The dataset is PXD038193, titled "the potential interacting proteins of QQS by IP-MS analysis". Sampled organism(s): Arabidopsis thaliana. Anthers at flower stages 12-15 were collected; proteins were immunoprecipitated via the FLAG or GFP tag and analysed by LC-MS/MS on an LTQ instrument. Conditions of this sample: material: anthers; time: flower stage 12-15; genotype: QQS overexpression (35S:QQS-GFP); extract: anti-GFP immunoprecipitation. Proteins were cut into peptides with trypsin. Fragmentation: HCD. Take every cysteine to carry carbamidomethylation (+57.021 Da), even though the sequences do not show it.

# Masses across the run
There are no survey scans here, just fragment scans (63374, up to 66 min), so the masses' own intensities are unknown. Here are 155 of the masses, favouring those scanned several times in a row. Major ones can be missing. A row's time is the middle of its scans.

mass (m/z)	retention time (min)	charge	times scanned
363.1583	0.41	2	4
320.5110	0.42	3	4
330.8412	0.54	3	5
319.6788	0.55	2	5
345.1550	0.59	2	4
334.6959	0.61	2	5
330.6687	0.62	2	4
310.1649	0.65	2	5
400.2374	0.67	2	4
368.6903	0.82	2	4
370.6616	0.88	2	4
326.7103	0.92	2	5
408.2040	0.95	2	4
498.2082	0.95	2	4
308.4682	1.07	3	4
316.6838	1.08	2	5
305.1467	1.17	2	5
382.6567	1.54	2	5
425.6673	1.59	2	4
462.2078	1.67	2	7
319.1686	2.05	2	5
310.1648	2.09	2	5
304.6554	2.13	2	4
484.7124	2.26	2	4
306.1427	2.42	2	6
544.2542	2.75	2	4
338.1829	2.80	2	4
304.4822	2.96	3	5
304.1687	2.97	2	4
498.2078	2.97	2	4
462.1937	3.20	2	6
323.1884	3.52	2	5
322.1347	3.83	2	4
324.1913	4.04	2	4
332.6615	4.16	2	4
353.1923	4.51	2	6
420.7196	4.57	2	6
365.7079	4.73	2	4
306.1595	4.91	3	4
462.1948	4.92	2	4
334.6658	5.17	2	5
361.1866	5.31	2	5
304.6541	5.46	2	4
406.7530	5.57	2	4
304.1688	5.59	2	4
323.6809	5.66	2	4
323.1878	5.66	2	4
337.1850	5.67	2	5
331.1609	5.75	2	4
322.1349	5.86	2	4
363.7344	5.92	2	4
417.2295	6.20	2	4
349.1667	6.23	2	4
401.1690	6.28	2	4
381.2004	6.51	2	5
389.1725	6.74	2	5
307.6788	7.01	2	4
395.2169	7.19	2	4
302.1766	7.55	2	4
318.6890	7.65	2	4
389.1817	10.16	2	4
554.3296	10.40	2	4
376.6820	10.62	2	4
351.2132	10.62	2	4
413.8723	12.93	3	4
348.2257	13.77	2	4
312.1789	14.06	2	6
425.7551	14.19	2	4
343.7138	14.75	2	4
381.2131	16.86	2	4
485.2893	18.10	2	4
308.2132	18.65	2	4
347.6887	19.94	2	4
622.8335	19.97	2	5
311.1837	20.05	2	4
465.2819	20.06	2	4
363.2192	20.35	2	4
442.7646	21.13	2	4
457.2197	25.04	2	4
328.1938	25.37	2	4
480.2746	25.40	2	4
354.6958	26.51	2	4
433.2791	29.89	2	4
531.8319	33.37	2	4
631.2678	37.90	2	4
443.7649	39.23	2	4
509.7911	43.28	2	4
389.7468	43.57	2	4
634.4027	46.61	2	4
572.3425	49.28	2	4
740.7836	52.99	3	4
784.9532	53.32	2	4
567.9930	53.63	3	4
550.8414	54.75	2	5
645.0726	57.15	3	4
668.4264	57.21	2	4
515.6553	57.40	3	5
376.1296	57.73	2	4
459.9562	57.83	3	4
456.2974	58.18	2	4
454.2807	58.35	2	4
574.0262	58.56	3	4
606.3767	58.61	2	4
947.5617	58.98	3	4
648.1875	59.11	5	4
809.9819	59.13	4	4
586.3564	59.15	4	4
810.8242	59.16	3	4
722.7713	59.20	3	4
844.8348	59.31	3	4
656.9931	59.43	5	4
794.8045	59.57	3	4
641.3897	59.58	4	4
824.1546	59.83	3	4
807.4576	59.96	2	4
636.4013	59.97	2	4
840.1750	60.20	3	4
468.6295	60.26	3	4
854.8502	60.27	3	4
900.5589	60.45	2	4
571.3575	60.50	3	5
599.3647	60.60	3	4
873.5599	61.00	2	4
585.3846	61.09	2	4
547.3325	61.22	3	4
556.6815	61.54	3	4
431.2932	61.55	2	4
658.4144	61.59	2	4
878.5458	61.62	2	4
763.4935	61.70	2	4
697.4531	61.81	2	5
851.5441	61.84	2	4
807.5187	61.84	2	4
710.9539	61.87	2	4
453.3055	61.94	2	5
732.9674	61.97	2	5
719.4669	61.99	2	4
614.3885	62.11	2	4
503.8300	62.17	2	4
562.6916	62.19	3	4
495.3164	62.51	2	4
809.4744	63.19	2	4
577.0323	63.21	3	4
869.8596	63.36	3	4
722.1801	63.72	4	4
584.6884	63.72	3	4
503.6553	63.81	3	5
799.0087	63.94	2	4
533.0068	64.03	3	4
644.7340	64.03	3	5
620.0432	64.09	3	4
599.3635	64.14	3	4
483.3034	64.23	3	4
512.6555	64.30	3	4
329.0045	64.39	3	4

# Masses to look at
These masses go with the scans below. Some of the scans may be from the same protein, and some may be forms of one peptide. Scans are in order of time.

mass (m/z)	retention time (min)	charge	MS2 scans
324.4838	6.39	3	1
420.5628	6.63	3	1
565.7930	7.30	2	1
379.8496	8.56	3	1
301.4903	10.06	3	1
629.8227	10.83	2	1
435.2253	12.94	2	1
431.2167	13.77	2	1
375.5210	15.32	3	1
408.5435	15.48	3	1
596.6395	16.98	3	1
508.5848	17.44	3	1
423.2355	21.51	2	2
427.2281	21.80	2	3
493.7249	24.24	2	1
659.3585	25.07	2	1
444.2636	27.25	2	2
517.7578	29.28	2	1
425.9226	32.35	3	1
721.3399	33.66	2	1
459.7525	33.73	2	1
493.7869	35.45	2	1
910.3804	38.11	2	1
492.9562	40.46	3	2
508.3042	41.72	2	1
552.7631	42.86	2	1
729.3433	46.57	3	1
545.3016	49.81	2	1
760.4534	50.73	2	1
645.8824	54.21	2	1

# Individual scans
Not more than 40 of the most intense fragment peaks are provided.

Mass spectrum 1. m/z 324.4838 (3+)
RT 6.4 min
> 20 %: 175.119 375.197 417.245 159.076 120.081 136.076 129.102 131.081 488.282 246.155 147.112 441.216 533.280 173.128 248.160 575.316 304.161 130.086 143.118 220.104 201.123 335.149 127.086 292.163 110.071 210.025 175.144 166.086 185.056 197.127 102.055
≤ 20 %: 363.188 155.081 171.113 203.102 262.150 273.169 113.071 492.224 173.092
Peaks accounted for: {"immonium E": 102.06, "immonium H": 110.07, "a2": 173.09, "y1": 175.12, "y2": 304.16}
Top hit: AELCHGER 0.90
Protein: Threonine--tRNA ligase, chloroplastic/mitochondrial 2 (EMB2761, F4IFC5)

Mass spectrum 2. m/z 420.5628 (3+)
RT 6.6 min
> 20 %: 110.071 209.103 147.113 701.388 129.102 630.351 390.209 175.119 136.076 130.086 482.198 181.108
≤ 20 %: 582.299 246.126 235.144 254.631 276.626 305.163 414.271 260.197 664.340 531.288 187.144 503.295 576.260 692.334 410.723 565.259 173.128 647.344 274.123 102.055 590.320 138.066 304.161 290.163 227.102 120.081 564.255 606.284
Peaks accounted for: {"immonium E": 102.06, "b2^2": 129.10, "y1": 175.12, "y3": 390.21, "y4": 503.30, "y5": 590.32, "y6": 647.34}
Top hit: KKPEEGSISQR via the M+1 peak 0.99
Protein: Probable serine/threonine-protein phosphatase 2A regulatory subunit B'' subunit TON2 (TON2, Q9FEE2)

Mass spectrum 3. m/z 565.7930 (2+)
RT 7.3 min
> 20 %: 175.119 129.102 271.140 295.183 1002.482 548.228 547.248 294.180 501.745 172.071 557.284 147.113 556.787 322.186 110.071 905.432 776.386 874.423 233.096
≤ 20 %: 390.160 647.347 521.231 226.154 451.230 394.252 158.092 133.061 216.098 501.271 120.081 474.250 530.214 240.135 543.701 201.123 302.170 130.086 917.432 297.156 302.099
Peaks accounted for: {"y1-NH3": 158.09, "y1": 175.12, "b2": 226.15, "y9^2": 501.75, "parent-H2O^2": 556.79, "parent-NH3^2": 557.28, "y6": 647.35, "y7": 776.39, "y8": 905.43, "y9": 1002.48}
Top hit: KPEEGSISQR 0.99
Protein: Probable serine/threonine-protein phosphatase 2A regulatory subunit B'' subunit TON2 (TON2, Q9FEE2)

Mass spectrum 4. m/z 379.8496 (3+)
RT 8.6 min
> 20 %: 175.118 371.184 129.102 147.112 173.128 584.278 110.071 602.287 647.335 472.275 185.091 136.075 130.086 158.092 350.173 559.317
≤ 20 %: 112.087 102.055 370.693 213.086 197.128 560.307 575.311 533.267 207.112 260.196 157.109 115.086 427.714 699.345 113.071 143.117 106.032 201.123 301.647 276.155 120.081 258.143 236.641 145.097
Peaks accounted for: {"immonium E": 102.06, "immonium H": 110.07, "y1-H2O": 129.10, "y1-NH3": 130.09, "y1": 147.11, "a2": 185.09, "b2": 213.09, "y4^2": 236.64, "y2-H2O": 258.14, "y2": 276.16, "y8^2": 427.71, "y4": 472.28}
Top hit: DPAGMGHPVEK 0.99
Protein: ATP sulfurylase 1, chloroplastic (APS1, Q9LIK9) (or a close relative)

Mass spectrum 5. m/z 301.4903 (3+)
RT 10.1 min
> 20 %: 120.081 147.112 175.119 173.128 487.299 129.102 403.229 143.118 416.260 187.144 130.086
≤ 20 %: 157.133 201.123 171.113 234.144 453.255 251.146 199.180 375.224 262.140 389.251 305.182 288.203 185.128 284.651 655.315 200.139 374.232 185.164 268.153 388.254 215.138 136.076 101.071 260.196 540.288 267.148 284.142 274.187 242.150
Peaks accounted for: {"immonium F": 120.08, "y1": 175.12, "y4-NH3^2": 262.14, "y2": 274.19, "y4": 540.29, "y5": 655.32}
Top hit: VFDEHVR via the M+1 peak 0.65; alternatively IGDENNLK 0.15
The fragments do not clearly separate these candidates.
Protein: Probable serine/threonine-protein phosphatase 2A regulatory subunit B'' subunit TON2 (TON2, Q9FEE2), if the peptide is right

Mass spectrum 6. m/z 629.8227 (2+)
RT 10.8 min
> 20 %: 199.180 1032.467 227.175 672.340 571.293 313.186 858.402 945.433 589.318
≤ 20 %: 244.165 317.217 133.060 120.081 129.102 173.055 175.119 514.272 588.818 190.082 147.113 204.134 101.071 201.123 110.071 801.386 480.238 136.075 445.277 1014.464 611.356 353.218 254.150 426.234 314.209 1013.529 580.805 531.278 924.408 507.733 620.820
Peaks accounted for: {"immonium Q": 101.07, "y1": 175.12, "a2": 199.18, "internal LS": 201.12, "b2": 227.18, "b3": 314.21, "y10-H2O^2": 507.73, "y4": 514.27, "y5": 571.29, "parent-H2O^2": 620.82, "y6": 672.34, "y7": 801.39, "y8": 858.40, "y9": 945.43, "y10-H2O": 1014.46, "y10": 1032.47}
Top hit: LLSSGETGPQNR 0.99
Protein: thiohydroximate-O-sulfate sulfate/sulfur-lyase (nitrile-forming) (AT9943_LOCUS10409, A0A7G2EIY8)

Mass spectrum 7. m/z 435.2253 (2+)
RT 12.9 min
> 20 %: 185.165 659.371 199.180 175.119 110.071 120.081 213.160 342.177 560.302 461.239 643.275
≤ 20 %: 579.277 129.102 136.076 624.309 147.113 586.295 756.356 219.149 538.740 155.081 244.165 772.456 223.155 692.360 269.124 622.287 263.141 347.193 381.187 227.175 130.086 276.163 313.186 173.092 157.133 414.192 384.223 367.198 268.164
Peaks accounted for: {"y1-H2O": 129.10, "y1-NH3": 130.09, "immonium Y": 136.08, "y1": 147.11, "a2": 199.18, "b2": 227.18, "y3": 367.20, "y5-CH4SO": 579.28, "y5": 643.28, "y6-CH4SO": 692.36, "y6": 756.36}
Top hit: LLEM[Oxidation]GYK 0.95
Protein: ATP sulfurylase 1, chloroplastic (APS1, Q9LIK9) (or a close relative)

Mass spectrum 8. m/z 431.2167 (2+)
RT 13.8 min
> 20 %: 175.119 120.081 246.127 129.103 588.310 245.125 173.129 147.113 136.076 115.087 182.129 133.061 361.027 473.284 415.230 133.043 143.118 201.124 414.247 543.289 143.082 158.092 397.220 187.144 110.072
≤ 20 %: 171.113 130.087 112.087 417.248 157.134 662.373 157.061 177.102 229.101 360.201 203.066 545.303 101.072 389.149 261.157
Peaks accounted for: {"immonium Q": 101.07, "immonium R-NH3": 112.09, "a1": 133.04, "y1-NH3": 158.09, "y1": 175.12, "a2": 246.13, "y3": 360.20, "b3": 389.15, "y4": 473.28, "y5": 588.31}
Top hit: CLDLQGR 0.98
Protein: Probable serine/threonine-protein phosphatase 2A regulatory subunit B'' subunit TON2 (TON2, Q9FEE2)

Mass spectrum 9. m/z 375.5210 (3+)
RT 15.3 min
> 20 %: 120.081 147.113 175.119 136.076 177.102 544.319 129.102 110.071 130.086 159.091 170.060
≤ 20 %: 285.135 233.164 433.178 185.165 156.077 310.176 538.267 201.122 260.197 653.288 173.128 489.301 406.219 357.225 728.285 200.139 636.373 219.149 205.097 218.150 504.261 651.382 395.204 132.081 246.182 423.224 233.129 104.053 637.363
Peaks accounted for: no assignments
Top hit: no peptide assigned

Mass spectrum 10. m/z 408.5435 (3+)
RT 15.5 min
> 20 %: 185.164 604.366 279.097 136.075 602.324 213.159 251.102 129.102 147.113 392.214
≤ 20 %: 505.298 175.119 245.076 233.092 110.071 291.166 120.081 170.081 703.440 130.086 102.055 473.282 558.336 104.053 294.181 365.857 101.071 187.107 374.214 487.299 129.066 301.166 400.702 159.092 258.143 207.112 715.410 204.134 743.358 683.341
Peaks accounted for: {"a2": 101.07, "immonium E": 102.06, "immonium H": 110.07, "b2": 129.07, "y1-H2O": 129.10, "y1-NH3": 130.09, "y1": 147.11, "immonium W": 159.09, "y9^3": 365.86, "b7": 683.34}
Top hit: AGPTEVQWHAK 0.45
Protein: ATP sulfurylase 1, chloroplastic (APS1, Q9LIK9) (or a close relative), if the peptide is right

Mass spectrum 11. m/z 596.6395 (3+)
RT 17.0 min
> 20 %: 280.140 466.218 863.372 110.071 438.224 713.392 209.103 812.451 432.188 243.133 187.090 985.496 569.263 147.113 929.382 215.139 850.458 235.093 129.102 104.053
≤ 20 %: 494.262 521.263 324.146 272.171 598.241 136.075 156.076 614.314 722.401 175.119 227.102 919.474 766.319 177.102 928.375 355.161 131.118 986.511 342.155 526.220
Peaks accounted for: {"y1-H2O": 129.10, "y1": 147.11, "y8^2": 432.19, "b6": 614.31, "y7": 766.32, "b8": 812.45, "y8": 863.37}
Top hit: KAEPSTVVLPSNESSDK 0.90
Protein: Threonine--tRNA ligase, chloroplastic/mitochondrial 2 (EMB2761, F4IFC5)

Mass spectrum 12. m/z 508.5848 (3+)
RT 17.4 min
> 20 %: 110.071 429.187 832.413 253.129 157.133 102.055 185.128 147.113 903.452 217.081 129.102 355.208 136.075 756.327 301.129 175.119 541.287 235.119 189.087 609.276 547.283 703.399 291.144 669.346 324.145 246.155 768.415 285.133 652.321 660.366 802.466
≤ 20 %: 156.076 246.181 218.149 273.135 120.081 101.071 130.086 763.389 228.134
Peaks accounted for: {"immonium Q": 101.07, "immonium E": 102.06, "immonium H": 110.07, "y1-H2O": 129.10, "y1-NH3": 130.09, "immonium Y": 136.08, "y1": 147.11, "y2": 218.15, "internal VQ": 228.13, "a2": 273.14, "b2": 301.13, "internal WH": 324.15, "y3": 355.21, "b4": 429.19, "y4": 541.29, "b6-H2O": 609.28, "y5-NH3": 652.32, "y5": 669.35, "b7": 756.33, "y6": 768.42}
Top hit: HYAGPTEVQWHAK 0.99
Protein: ATP sulfurylase 1, chloroplastic (APS1, Q9LIK9) (or a close relative)

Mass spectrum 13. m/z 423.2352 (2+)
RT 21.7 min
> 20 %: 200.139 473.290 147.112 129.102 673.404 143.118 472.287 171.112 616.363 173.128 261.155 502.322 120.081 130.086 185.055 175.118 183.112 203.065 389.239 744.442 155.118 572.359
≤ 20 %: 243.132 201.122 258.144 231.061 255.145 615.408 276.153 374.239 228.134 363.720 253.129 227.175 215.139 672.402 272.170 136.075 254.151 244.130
Peaks accounted for: {"y1-H2O": 129.10, "y1-NH3": 130.09, "y1": 147.11, "a2": 203.07, "b2": 231.06, "y2-H2O": 258.14, "y2": 276.15, "y3": 389.24, "y4": 502.32, "y5": 615.41}
Top hit: DDLILEK 0.60; alternatively DDILLEK 0.30
The I/L forms fit the peaks equally well.
Protein: Delta-1-pyrroline-5-carboxylate synthase B (P5CSB, P54888)

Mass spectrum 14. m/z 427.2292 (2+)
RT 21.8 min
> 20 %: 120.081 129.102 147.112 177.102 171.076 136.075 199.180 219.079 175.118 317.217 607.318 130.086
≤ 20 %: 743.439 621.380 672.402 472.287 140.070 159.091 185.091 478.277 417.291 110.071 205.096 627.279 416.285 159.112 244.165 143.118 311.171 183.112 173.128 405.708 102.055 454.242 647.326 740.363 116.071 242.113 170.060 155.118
Against scan 7, this peptide measures about 15.99 Da lighter. Recurring here: that scan's y1. Moved by the same mass: scan 7's y5 to 627.28, y6 to 740.36.
Peaks accounted for: {"immonium E": 102.06, "y1-H2O": 129.10, "y1-NH3": 130.09, "immonium Y": 136.08, "y1": 147.11, "a2": 199.18, "y5": 627.28, "y6": 740.36}
Top hit: LLEMGYK 0.65; alternatively ILFDM[Oxidation]AK 0.05
The fragments do not clearly separate these candidates.
Protein: ATP sulfurylase 1, chloroplastic (APS1, Q9LIK9) (or a close relative), if the peptide is right

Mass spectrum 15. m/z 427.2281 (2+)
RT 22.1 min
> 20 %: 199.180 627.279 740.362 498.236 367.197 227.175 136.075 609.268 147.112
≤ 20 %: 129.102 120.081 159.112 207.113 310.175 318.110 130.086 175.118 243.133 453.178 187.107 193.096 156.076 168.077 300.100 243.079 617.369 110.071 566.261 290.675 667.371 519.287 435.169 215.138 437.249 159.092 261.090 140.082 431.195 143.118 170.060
Against scan 7, this peptide measures about 15.99 Da lighter. Shared peaks include scan 7's b2, y1 and y3. Moved by the same mass: scan 7's y5 to 627.28, y6 to 740.36.
Peaks accounted for: {"y1-H2O": 129.10, "y1-NH3": 130.09, "immonium Y": 136.08, "y1": 147.11, "a2": 199.18, "internal LE-CO": 215.14, "b2": 227.18, "internal EM-H2O": 243.08, "internal LE": 243.13, "internal EM": 261.09, "internal EMG-H2O": 300.10, "y2": 310.18, "internal EMG": 318.11, "y3": 367.20, "internal LEMG": 431.20, "y4": 498.24, "y5-H2O": 609.27, "y5": 627.28, "y6": 740.36}
Top hit: LLEMGYK 0.99
Protein: ATP sulfurylase 1, chloroplastic (APS1, Q9LIK9) (or a close relative)

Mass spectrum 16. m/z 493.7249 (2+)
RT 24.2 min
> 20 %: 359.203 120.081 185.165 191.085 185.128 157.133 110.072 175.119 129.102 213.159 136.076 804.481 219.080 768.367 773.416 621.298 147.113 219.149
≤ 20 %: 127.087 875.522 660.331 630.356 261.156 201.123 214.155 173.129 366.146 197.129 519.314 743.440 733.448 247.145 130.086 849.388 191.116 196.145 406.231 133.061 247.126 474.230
Peaks accounted for: {"immonium F": 120.08, "y1": 175.12, "a2": 191.09, "b2": 219.08, "y3": 359.20, "b3": 366.15, "y4": 474.23, "y5": 621.30, "y6": 768.37}
Top hit: M[Oxidation]AFFDPSR 0.99
Protein: ATP sulfurylase 1, chloroplastic (APS1, Q9LIK9) (or a close relative)

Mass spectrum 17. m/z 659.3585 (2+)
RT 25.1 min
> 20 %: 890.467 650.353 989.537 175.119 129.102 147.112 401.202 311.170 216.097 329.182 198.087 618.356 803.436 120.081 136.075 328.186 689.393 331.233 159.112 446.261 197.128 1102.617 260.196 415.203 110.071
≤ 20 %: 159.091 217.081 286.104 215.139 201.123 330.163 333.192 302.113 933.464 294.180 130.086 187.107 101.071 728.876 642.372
Peaks accounted for: {"a1": 101.07, "internal VS-CO": 159.11, "y1": 175.12, "internal VS": 187.11, "b2-H2O": 198.09, "internal SI": 201.12, "b2": 216.10, "b3-H2O": 311.17, "b3": 329.18, "y6": 618.36, "parent-H2O^2": 650.35, "y7": 689.39, "y8": 803.44, "y9": 890.47, "y10": 989.54, "y11": 1102.62}
Top hit: QSIVSNASTALAR 0.99
Protein: Putative peroxisomal acyl-coenzyme A oxidase 1.2 (ACX1.2, Q9ZQP2)

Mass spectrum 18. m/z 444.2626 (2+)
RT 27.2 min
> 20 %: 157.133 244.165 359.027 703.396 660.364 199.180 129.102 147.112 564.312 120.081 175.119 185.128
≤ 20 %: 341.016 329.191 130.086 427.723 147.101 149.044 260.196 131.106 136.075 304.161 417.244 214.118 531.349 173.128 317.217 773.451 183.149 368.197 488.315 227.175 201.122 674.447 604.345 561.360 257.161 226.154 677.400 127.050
Peaks accounted for: {"y1-H2O": 129.10, "y1-NH3": 130.09, "y1": 147.11, "a2": 157.13, "b2": 185.13, "y4-NH3^2": 201.12, "y2": 260.20, "y3": 317.22, "y5": 531.35, "y7": 703.40}
Top hit: ALGDLTGIK 0.55; alternatively LAGDLTGIK 0.30
The fragments do not clearly separate these candidates.
Protein: Zinc finger protein JACKDAW (JKD, Q700D2) (or a close relative), if the peptide is right

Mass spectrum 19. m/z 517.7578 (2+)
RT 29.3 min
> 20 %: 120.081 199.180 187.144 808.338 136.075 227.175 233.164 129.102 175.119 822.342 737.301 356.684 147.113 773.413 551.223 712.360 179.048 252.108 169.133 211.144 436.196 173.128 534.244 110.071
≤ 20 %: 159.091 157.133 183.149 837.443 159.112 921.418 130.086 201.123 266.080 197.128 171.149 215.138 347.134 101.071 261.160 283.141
Peaks accounted for: {"immonium W": 159.09, "y1": 175.12, "a2": 199.18, "b2": 227.18, "y3": 436.20, "y4": 551.22, "y5": 737.30, "y6": 808.34, "y7": 921.42}
Top hit: LLAWDTCR 0.99
Protein: Transducin/WD40 repeat-like superfamily protein (TWD40-2, F4KIH8)

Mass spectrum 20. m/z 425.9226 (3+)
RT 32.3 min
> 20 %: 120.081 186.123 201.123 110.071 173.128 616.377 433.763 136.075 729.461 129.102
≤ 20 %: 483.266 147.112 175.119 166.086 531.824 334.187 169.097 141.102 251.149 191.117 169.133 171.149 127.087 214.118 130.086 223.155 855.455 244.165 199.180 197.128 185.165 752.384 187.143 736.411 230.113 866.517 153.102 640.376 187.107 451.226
Peaks accounted for: {"immonium H": 110.07, "y1": 175.12, "a2": 186.12, "b2": 214.12, "internal PVH": 334.19, "y8^2": 433.76, "y10^2": 531.82, "y6": 616.38, "y7": 729.46, "y8": 866.52}
Top hit: NVPVHIGGTLIR 0.90
Protein: Putative 4-hydroxy-4-methyl-2-oxoglutarate aldolase 3 (At5g56260, Q9FH13)

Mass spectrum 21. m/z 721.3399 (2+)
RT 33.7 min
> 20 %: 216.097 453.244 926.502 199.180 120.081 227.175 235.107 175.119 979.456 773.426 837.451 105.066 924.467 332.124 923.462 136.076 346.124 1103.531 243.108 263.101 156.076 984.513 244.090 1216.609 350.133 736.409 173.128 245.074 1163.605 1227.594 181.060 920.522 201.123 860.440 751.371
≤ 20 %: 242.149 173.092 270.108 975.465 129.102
Peaks accounted for: {"immonium F": 120.08, "immonium Y": 136.08, "y1": 175.12, "a2": 235.11, "b2": 263.10, "b3-H2O": 332.12, "b3": 350.13, "y6": 751.37, "y8": 979.46}
Top hit: DFSINNGYELNR 0.90
Protein: Protein TONNEAU 1b (TON1B, Q9FQ24)
Likely co-fragmented peptide: LILGADSPAITESR, 2+, precursor 721.90. Ions: b2 227.18, y8 860.44, y9 975.47, y11 1103.53, y12 1216.61

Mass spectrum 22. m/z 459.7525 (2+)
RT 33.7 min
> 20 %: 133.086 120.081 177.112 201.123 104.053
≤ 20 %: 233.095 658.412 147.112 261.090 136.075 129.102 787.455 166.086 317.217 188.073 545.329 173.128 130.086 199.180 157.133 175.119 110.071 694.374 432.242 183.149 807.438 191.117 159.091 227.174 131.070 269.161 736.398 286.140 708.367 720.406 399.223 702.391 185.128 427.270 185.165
Peaks accounted for: {"immonium M": 104.05, "y1-H2O": 129.10, "y1-NH3": 130.09, "y1": 147.11, "a2": 233.10, "b2": 261.09, "internal LDG": 286.14, "y3": 317.22, "internal ILDG": 399.22, "y4": 432.24, "y5": 545.33, "y6": 658.41, "y7": 787.46}
Top hit: MEILDGIK 0.99
Protein: Threonine--tRNA ligase, chloroplastic/mitochondrial 2 (EMB2761, F4IFC5)

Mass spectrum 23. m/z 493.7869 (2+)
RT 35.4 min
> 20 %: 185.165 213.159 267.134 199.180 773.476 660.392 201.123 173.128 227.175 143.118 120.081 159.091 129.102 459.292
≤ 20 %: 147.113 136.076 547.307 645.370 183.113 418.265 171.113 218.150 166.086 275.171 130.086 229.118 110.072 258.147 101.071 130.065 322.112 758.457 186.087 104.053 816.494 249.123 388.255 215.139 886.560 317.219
Peaks accounted for: {"immonium Q": 101.07, "y1-H2O": 129.10, "y1-NH3": 130.09, "y1": 147.11, "immonium W": 159.09, "a2": 201.12, "b2": 229.12, "y2-NH3": 258.15, "y2": 275.17, "y3": 388.26, "y4": 459.29, "y5": 645.37, "y6": 758.46}
Top hit: EVLWAIQK 0.95
Protein: Conserved oligomeric Golgi complex subunit 2 (AT9943_LOCUS16582, A0A7G2F0N3)
Likely co-fragmented peptide: VLILETVAK, 2+, precursor 493.32. Ions: b2 213.16, y2 218.15, y3 317.22, y4 418.27, y5 547.31, y6 660.39, y7 773.48, y8 886.56

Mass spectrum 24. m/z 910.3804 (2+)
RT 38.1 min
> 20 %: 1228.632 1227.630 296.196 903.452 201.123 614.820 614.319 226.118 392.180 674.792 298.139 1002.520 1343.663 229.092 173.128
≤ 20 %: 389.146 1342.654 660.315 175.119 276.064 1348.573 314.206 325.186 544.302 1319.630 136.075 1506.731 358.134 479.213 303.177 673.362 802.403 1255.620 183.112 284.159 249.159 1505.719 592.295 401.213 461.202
Peaks accounted for: {"b2": 229.09, "b3": 358.13, "y12^2": 674.79, "y12": 1348.57}
Top hit: NNENPPDGFMCPGGWK 0.60
Protein: ATP sulfurylase 1, chloroplastic (APS1, Q9LIK9), if the peptide is right
Likely co-fragmented peptide: LSIYDPQVTEEQIQR, 2+, precursor 909.97. Ions: y1 175.12, b2 201.12, y2 303.18, b3 314.21, b5 592.30, y5 673.36, y6 802.40, y7 903.45, y8 1002.52, y10 1227.63, y11 1342.65, y12 1505.72

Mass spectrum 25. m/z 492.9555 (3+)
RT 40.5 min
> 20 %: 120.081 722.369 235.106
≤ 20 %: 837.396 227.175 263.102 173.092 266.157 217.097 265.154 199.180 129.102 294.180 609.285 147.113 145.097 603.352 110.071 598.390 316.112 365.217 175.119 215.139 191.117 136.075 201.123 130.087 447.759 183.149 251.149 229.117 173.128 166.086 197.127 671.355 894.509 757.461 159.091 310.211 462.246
Peaks accounted for: {"immonium H": 110.07, "a2": 145.10, "b2": 173.09, "y1": 175.12, "y7^2": 447.76, "y10^2": 603.35, "y6": 757.46, "y7": 894.51}
Top hit: TAVPTIHQIILDR 0.75; alternatively LTVDKNLVEVFAK via the M+1 peak 0.05
The fragments do not clearly separate these candidates.
Protein: Oxalate--CoA ligase (AAE3, Q9SMT7), if the peptide is right

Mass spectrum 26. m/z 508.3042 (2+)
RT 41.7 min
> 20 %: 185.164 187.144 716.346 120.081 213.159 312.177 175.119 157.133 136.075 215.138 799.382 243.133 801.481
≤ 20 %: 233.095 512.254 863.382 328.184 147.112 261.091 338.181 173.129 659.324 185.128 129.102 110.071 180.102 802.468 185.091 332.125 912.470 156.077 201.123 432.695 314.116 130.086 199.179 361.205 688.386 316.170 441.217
Peaks accounted for: {"y1-H2O": 129.10, "y1-NH3": 130.09, "y1": 147.11, "a2": 187.14, "b2": 215.14, "y3": 361.21, "y6": 688.39, "y7": 801.48}
Top hit: TIIDVIVDK 0.99
Protein: Conserved oligomeric Golgi complex subunit 2 (AT9943_LOCUS16582, A0A7G2F0N3)

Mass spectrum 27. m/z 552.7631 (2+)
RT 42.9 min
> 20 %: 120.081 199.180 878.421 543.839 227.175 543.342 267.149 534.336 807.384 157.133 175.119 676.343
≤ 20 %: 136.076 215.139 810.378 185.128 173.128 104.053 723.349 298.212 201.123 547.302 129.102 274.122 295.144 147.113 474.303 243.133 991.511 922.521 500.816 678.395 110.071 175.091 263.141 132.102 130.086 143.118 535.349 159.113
Peaks accounted for: {"immonium M": 104.05, "immonium F": 120.08, "y1-H2O": 129.10, "y1-NH3": 130.09, "y1": 147.11, "a2": 267.15, "b2": 295.14, "y6": 723.35, "y7": 810.38}
Top hit: FFSPSNFMK 0.90
Protein: Probable serine/threonine-protein phosphatase 2A regulatory subunit B'' subunit TON2 (TON2, Q9FEE2)
Likely co-fragmented peptide: LLAMEQMLR, 2+, precursor 552.80. Ions: y1 175.12, b2 227.18, b3 298.21, y4 547.30, y5 676.34, y6 807.38, y7 878.42, y8 991.51

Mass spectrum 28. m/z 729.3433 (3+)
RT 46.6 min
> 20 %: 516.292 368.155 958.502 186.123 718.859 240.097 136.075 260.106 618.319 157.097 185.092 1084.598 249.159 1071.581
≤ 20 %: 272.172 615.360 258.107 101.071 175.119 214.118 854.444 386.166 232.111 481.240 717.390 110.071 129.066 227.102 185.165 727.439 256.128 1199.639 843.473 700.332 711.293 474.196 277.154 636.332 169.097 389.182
Peaks accounted for: no assignments
Top hit: none found
Some peaks fit a peptide that may have been co-isolated: EQQIDDLVPFPR, 2+, precursor 728.88. Ions: y1 175.12, b2 258.11, y2 272.17, b3 386.17, y4 516.29, y5 615.36, y7 843.47, y8 958.50, y9 1071.58, y10 1199.64

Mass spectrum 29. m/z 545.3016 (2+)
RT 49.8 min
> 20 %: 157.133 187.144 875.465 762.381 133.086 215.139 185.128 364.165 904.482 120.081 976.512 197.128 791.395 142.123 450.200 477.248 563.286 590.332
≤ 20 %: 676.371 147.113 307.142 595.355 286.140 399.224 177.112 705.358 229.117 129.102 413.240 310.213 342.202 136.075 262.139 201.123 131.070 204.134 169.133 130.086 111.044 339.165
Peaks accounted for: {"y1-H2O": 129.10, "y1-NH3": 130.09, "y1": 147.11, "a2": 187.14, "b2-H2O": 197.13, "internal DL-CO": 201.12, "b2": 215.14, "internal DL": 229.12, "internal LGD": 286.14, "y2": 307.14, "b3-H2O": 310.21, "internal DLL": 342.20, "y3": 364.17, "internal LGDL": 399.22, "y4": 477.25, "y5": 590.33, "y6": 705.36, "y7": 762.38, "y8": 875.47, "y9": 976.51}
Top hit: ITLGDLLGCK 0.99
Protein: Probable serine/threonine-protein phosphatase 2A regulatory subunit B'' subunit TON2 (TON2, Q9FEE2)

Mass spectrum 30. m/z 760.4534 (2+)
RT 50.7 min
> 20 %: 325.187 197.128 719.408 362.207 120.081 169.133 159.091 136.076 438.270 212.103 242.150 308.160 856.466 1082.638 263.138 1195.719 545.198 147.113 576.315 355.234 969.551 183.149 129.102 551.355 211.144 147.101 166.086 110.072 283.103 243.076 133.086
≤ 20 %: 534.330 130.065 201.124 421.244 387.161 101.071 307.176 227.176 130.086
Peaks accounted for: {"immonium H": 110.07, "immonium F": 120.08, "y1-H2O": 129.10, "y1-NH3": 130.09, "y1": 147.11, "internal PI-CO": 183.15, "internal PI": 211.14, "b2": 212.10, "internal IL": 227.18, "b3-H2O": 307.18, "b3-NH3": 308.16, "b3": 325.19, "b4-NH3": 421.24, "b4": 438.27, "b5-NH3": 534.33, "b5": 551.36, "y7": 719.41, "y8": 856.47, "y9": 969.55, "y10": 1082.64, "y11": 1195.72}
Top hit: NPILLLHPLGGFTK 0.99
Protein: ATP sulfurylase 1, chloroplastic (APS1, Q9LIK9) (or a close relative)

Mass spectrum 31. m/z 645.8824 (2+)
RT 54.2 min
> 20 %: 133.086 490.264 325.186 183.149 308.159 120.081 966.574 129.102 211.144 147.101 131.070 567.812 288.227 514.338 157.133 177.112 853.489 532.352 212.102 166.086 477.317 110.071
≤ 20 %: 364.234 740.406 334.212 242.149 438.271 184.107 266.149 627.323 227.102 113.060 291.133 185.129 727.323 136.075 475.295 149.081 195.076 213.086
Against scan 30, this peptide measures about 229.14 Da lighter. Shared peaks include that scan's b2, b3 and b4. Moved by the same mass: scan 30's y7 to 490.26 (y5 here), y8 to 627.32 (y6 here), y9 to 740.41 (y7 here), y10 to 853.49 (y8 here), y11 to 966.57 (y9 here).
Peaks accounted for: {"immonium H": 110.07, "immonium F": 120.08, "y1": 166.09, "internal PI-CO": 183.15, "a2": 184.11, "b2-NH3": 195.08, "internal PI": 211.14, "b2": 212.10, "b3-NH3": 308.16, "b3": 325.19, "internal LLH": 364.23, "b4": 438.27, "internal LLLH": 477.32, "y5": 490.26, "y6": 627.32, "y7": 740.41, "y8": 853.49, "y9": 966.57}
Top hit: NPILLLHPLGGF 0.99
Protein: ATP sulfurylase 1, chloroplastic (APS1, Q9LIK9) (or a close relative)

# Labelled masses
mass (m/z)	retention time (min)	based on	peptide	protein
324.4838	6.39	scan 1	AELCHGER	EMB2761
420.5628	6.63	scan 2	KKPEEGSISQR via the M+1 peak	TON2
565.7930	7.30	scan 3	KPEEGSISQR	TON2
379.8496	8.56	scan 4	DPAGMGHPVEK	APS1 (or a close relative)
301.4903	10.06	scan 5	VFDEHVR via the M+1 peak (uncertain)	TON2, if the peptide is right
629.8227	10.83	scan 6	LLSSGETGPQNR	thiohydroximate-O-sulfate sulfate/sulfur-lyase (nitrile-forming) (A0A7G2EIY8)
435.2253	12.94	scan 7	LLEM[Oxidation]GYK	APS1 (or a close relative)
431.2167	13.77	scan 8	CLDLQGR	TON2
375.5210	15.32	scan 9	unlabelled	-
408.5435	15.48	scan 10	AGPTEVQWHAK (only a guess)	APS1 (or a close relative), if the peptide is right
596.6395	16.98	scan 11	KAEPSTVVLPSNESSDK	EMB2761
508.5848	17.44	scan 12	HYAGPTEVQWHAK	APS1 (or a close relative)
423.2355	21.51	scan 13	DDLILEK (I or L uncertain)	P5CSB
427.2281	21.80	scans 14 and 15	LLEMGYK	APS1 (or a close relative)
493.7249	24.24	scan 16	M[Oxidation]AFFDPSR	APS1 (or a close relative)
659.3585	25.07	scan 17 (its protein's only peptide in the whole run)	QSIVSNASTALAR	ACX1.2 (rests on one peptide)
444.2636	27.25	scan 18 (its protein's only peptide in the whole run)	ALGDLTGIK (uncertain)	JKD (or a close relative), if the peptide is right (rests on one peptide)
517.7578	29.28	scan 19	LLAWDTCR	TWD40-2
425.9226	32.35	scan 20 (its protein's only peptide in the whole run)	NVPVHIGGTLIR	At5g56260 (rests on one peptide)
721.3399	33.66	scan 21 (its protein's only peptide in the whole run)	DFSINNGYELNR	TON1B (rests on one peptide)
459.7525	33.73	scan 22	MEILDGIK	EMB2761
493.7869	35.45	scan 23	EVLWAIQK	Conserved oligomeric Golgi complex subunit 2 (A0A7G2F0N3)
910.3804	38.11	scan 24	NNENPPDGFMCPGGWK (uncertain)	APS1, if the peptide is right
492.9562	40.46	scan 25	TAVPTIHQIILDR (uncertain)	AAE3, if the peptide is right
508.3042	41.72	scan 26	TIIDVIVDK	Conserved oligomeric Golgi complex subunit 2 (A0A7G2F0N3)
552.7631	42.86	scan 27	FFSPSNFMK	TON2
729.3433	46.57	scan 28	unlabelled	-
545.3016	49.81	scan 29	ITLGDLLGCK	TON2
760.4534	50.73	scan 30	NPILLLHPLGGFTK	APS1 (or a close relative)
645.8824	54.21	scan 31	NPILLLHPLGGF	APS1 (or a close relative)

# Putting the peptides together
- Scans 1, 11 and 22: 3 peptides of Threonine--tRNA ligase, chloroplastic/mitochondrial 2 (EMB2761, F4IFC5). These scans cover residues 62-78, 167-174 and 582-589 of its 650 residues.
- Scans 2, 3, 8, 27 and 29: 5 peptides of Probable serine/threonine-protein phosphatase 2A regulatory subunit B'' subunit TON2 (TON2, Q9FEE2). These scans cover residues 78-88, 156-164, 380-386 and 434-443 of its 480 residues. Scan 5 may belong here too.
- Scans 4, 7, 12, 15, 16, 30 and 31: 6 peptides of ATP sulfurylase 1, chloroplastic (APS1, Q9LIK9). These scans cover residues 267-287, 324-336, 351-361 and 400-407 of its 463 residues. Each could also come from a close relative. Scans 10, 14 and 24 may belong here too.
- Scans 23 and 26: 2 peptides of Conserved oligomeric Golgi complex subunit 2 (AT9943_LOCUS16582, A0A7G2F0N3). These scans cover residues 355-362 and 586-594 of its 1224 residues.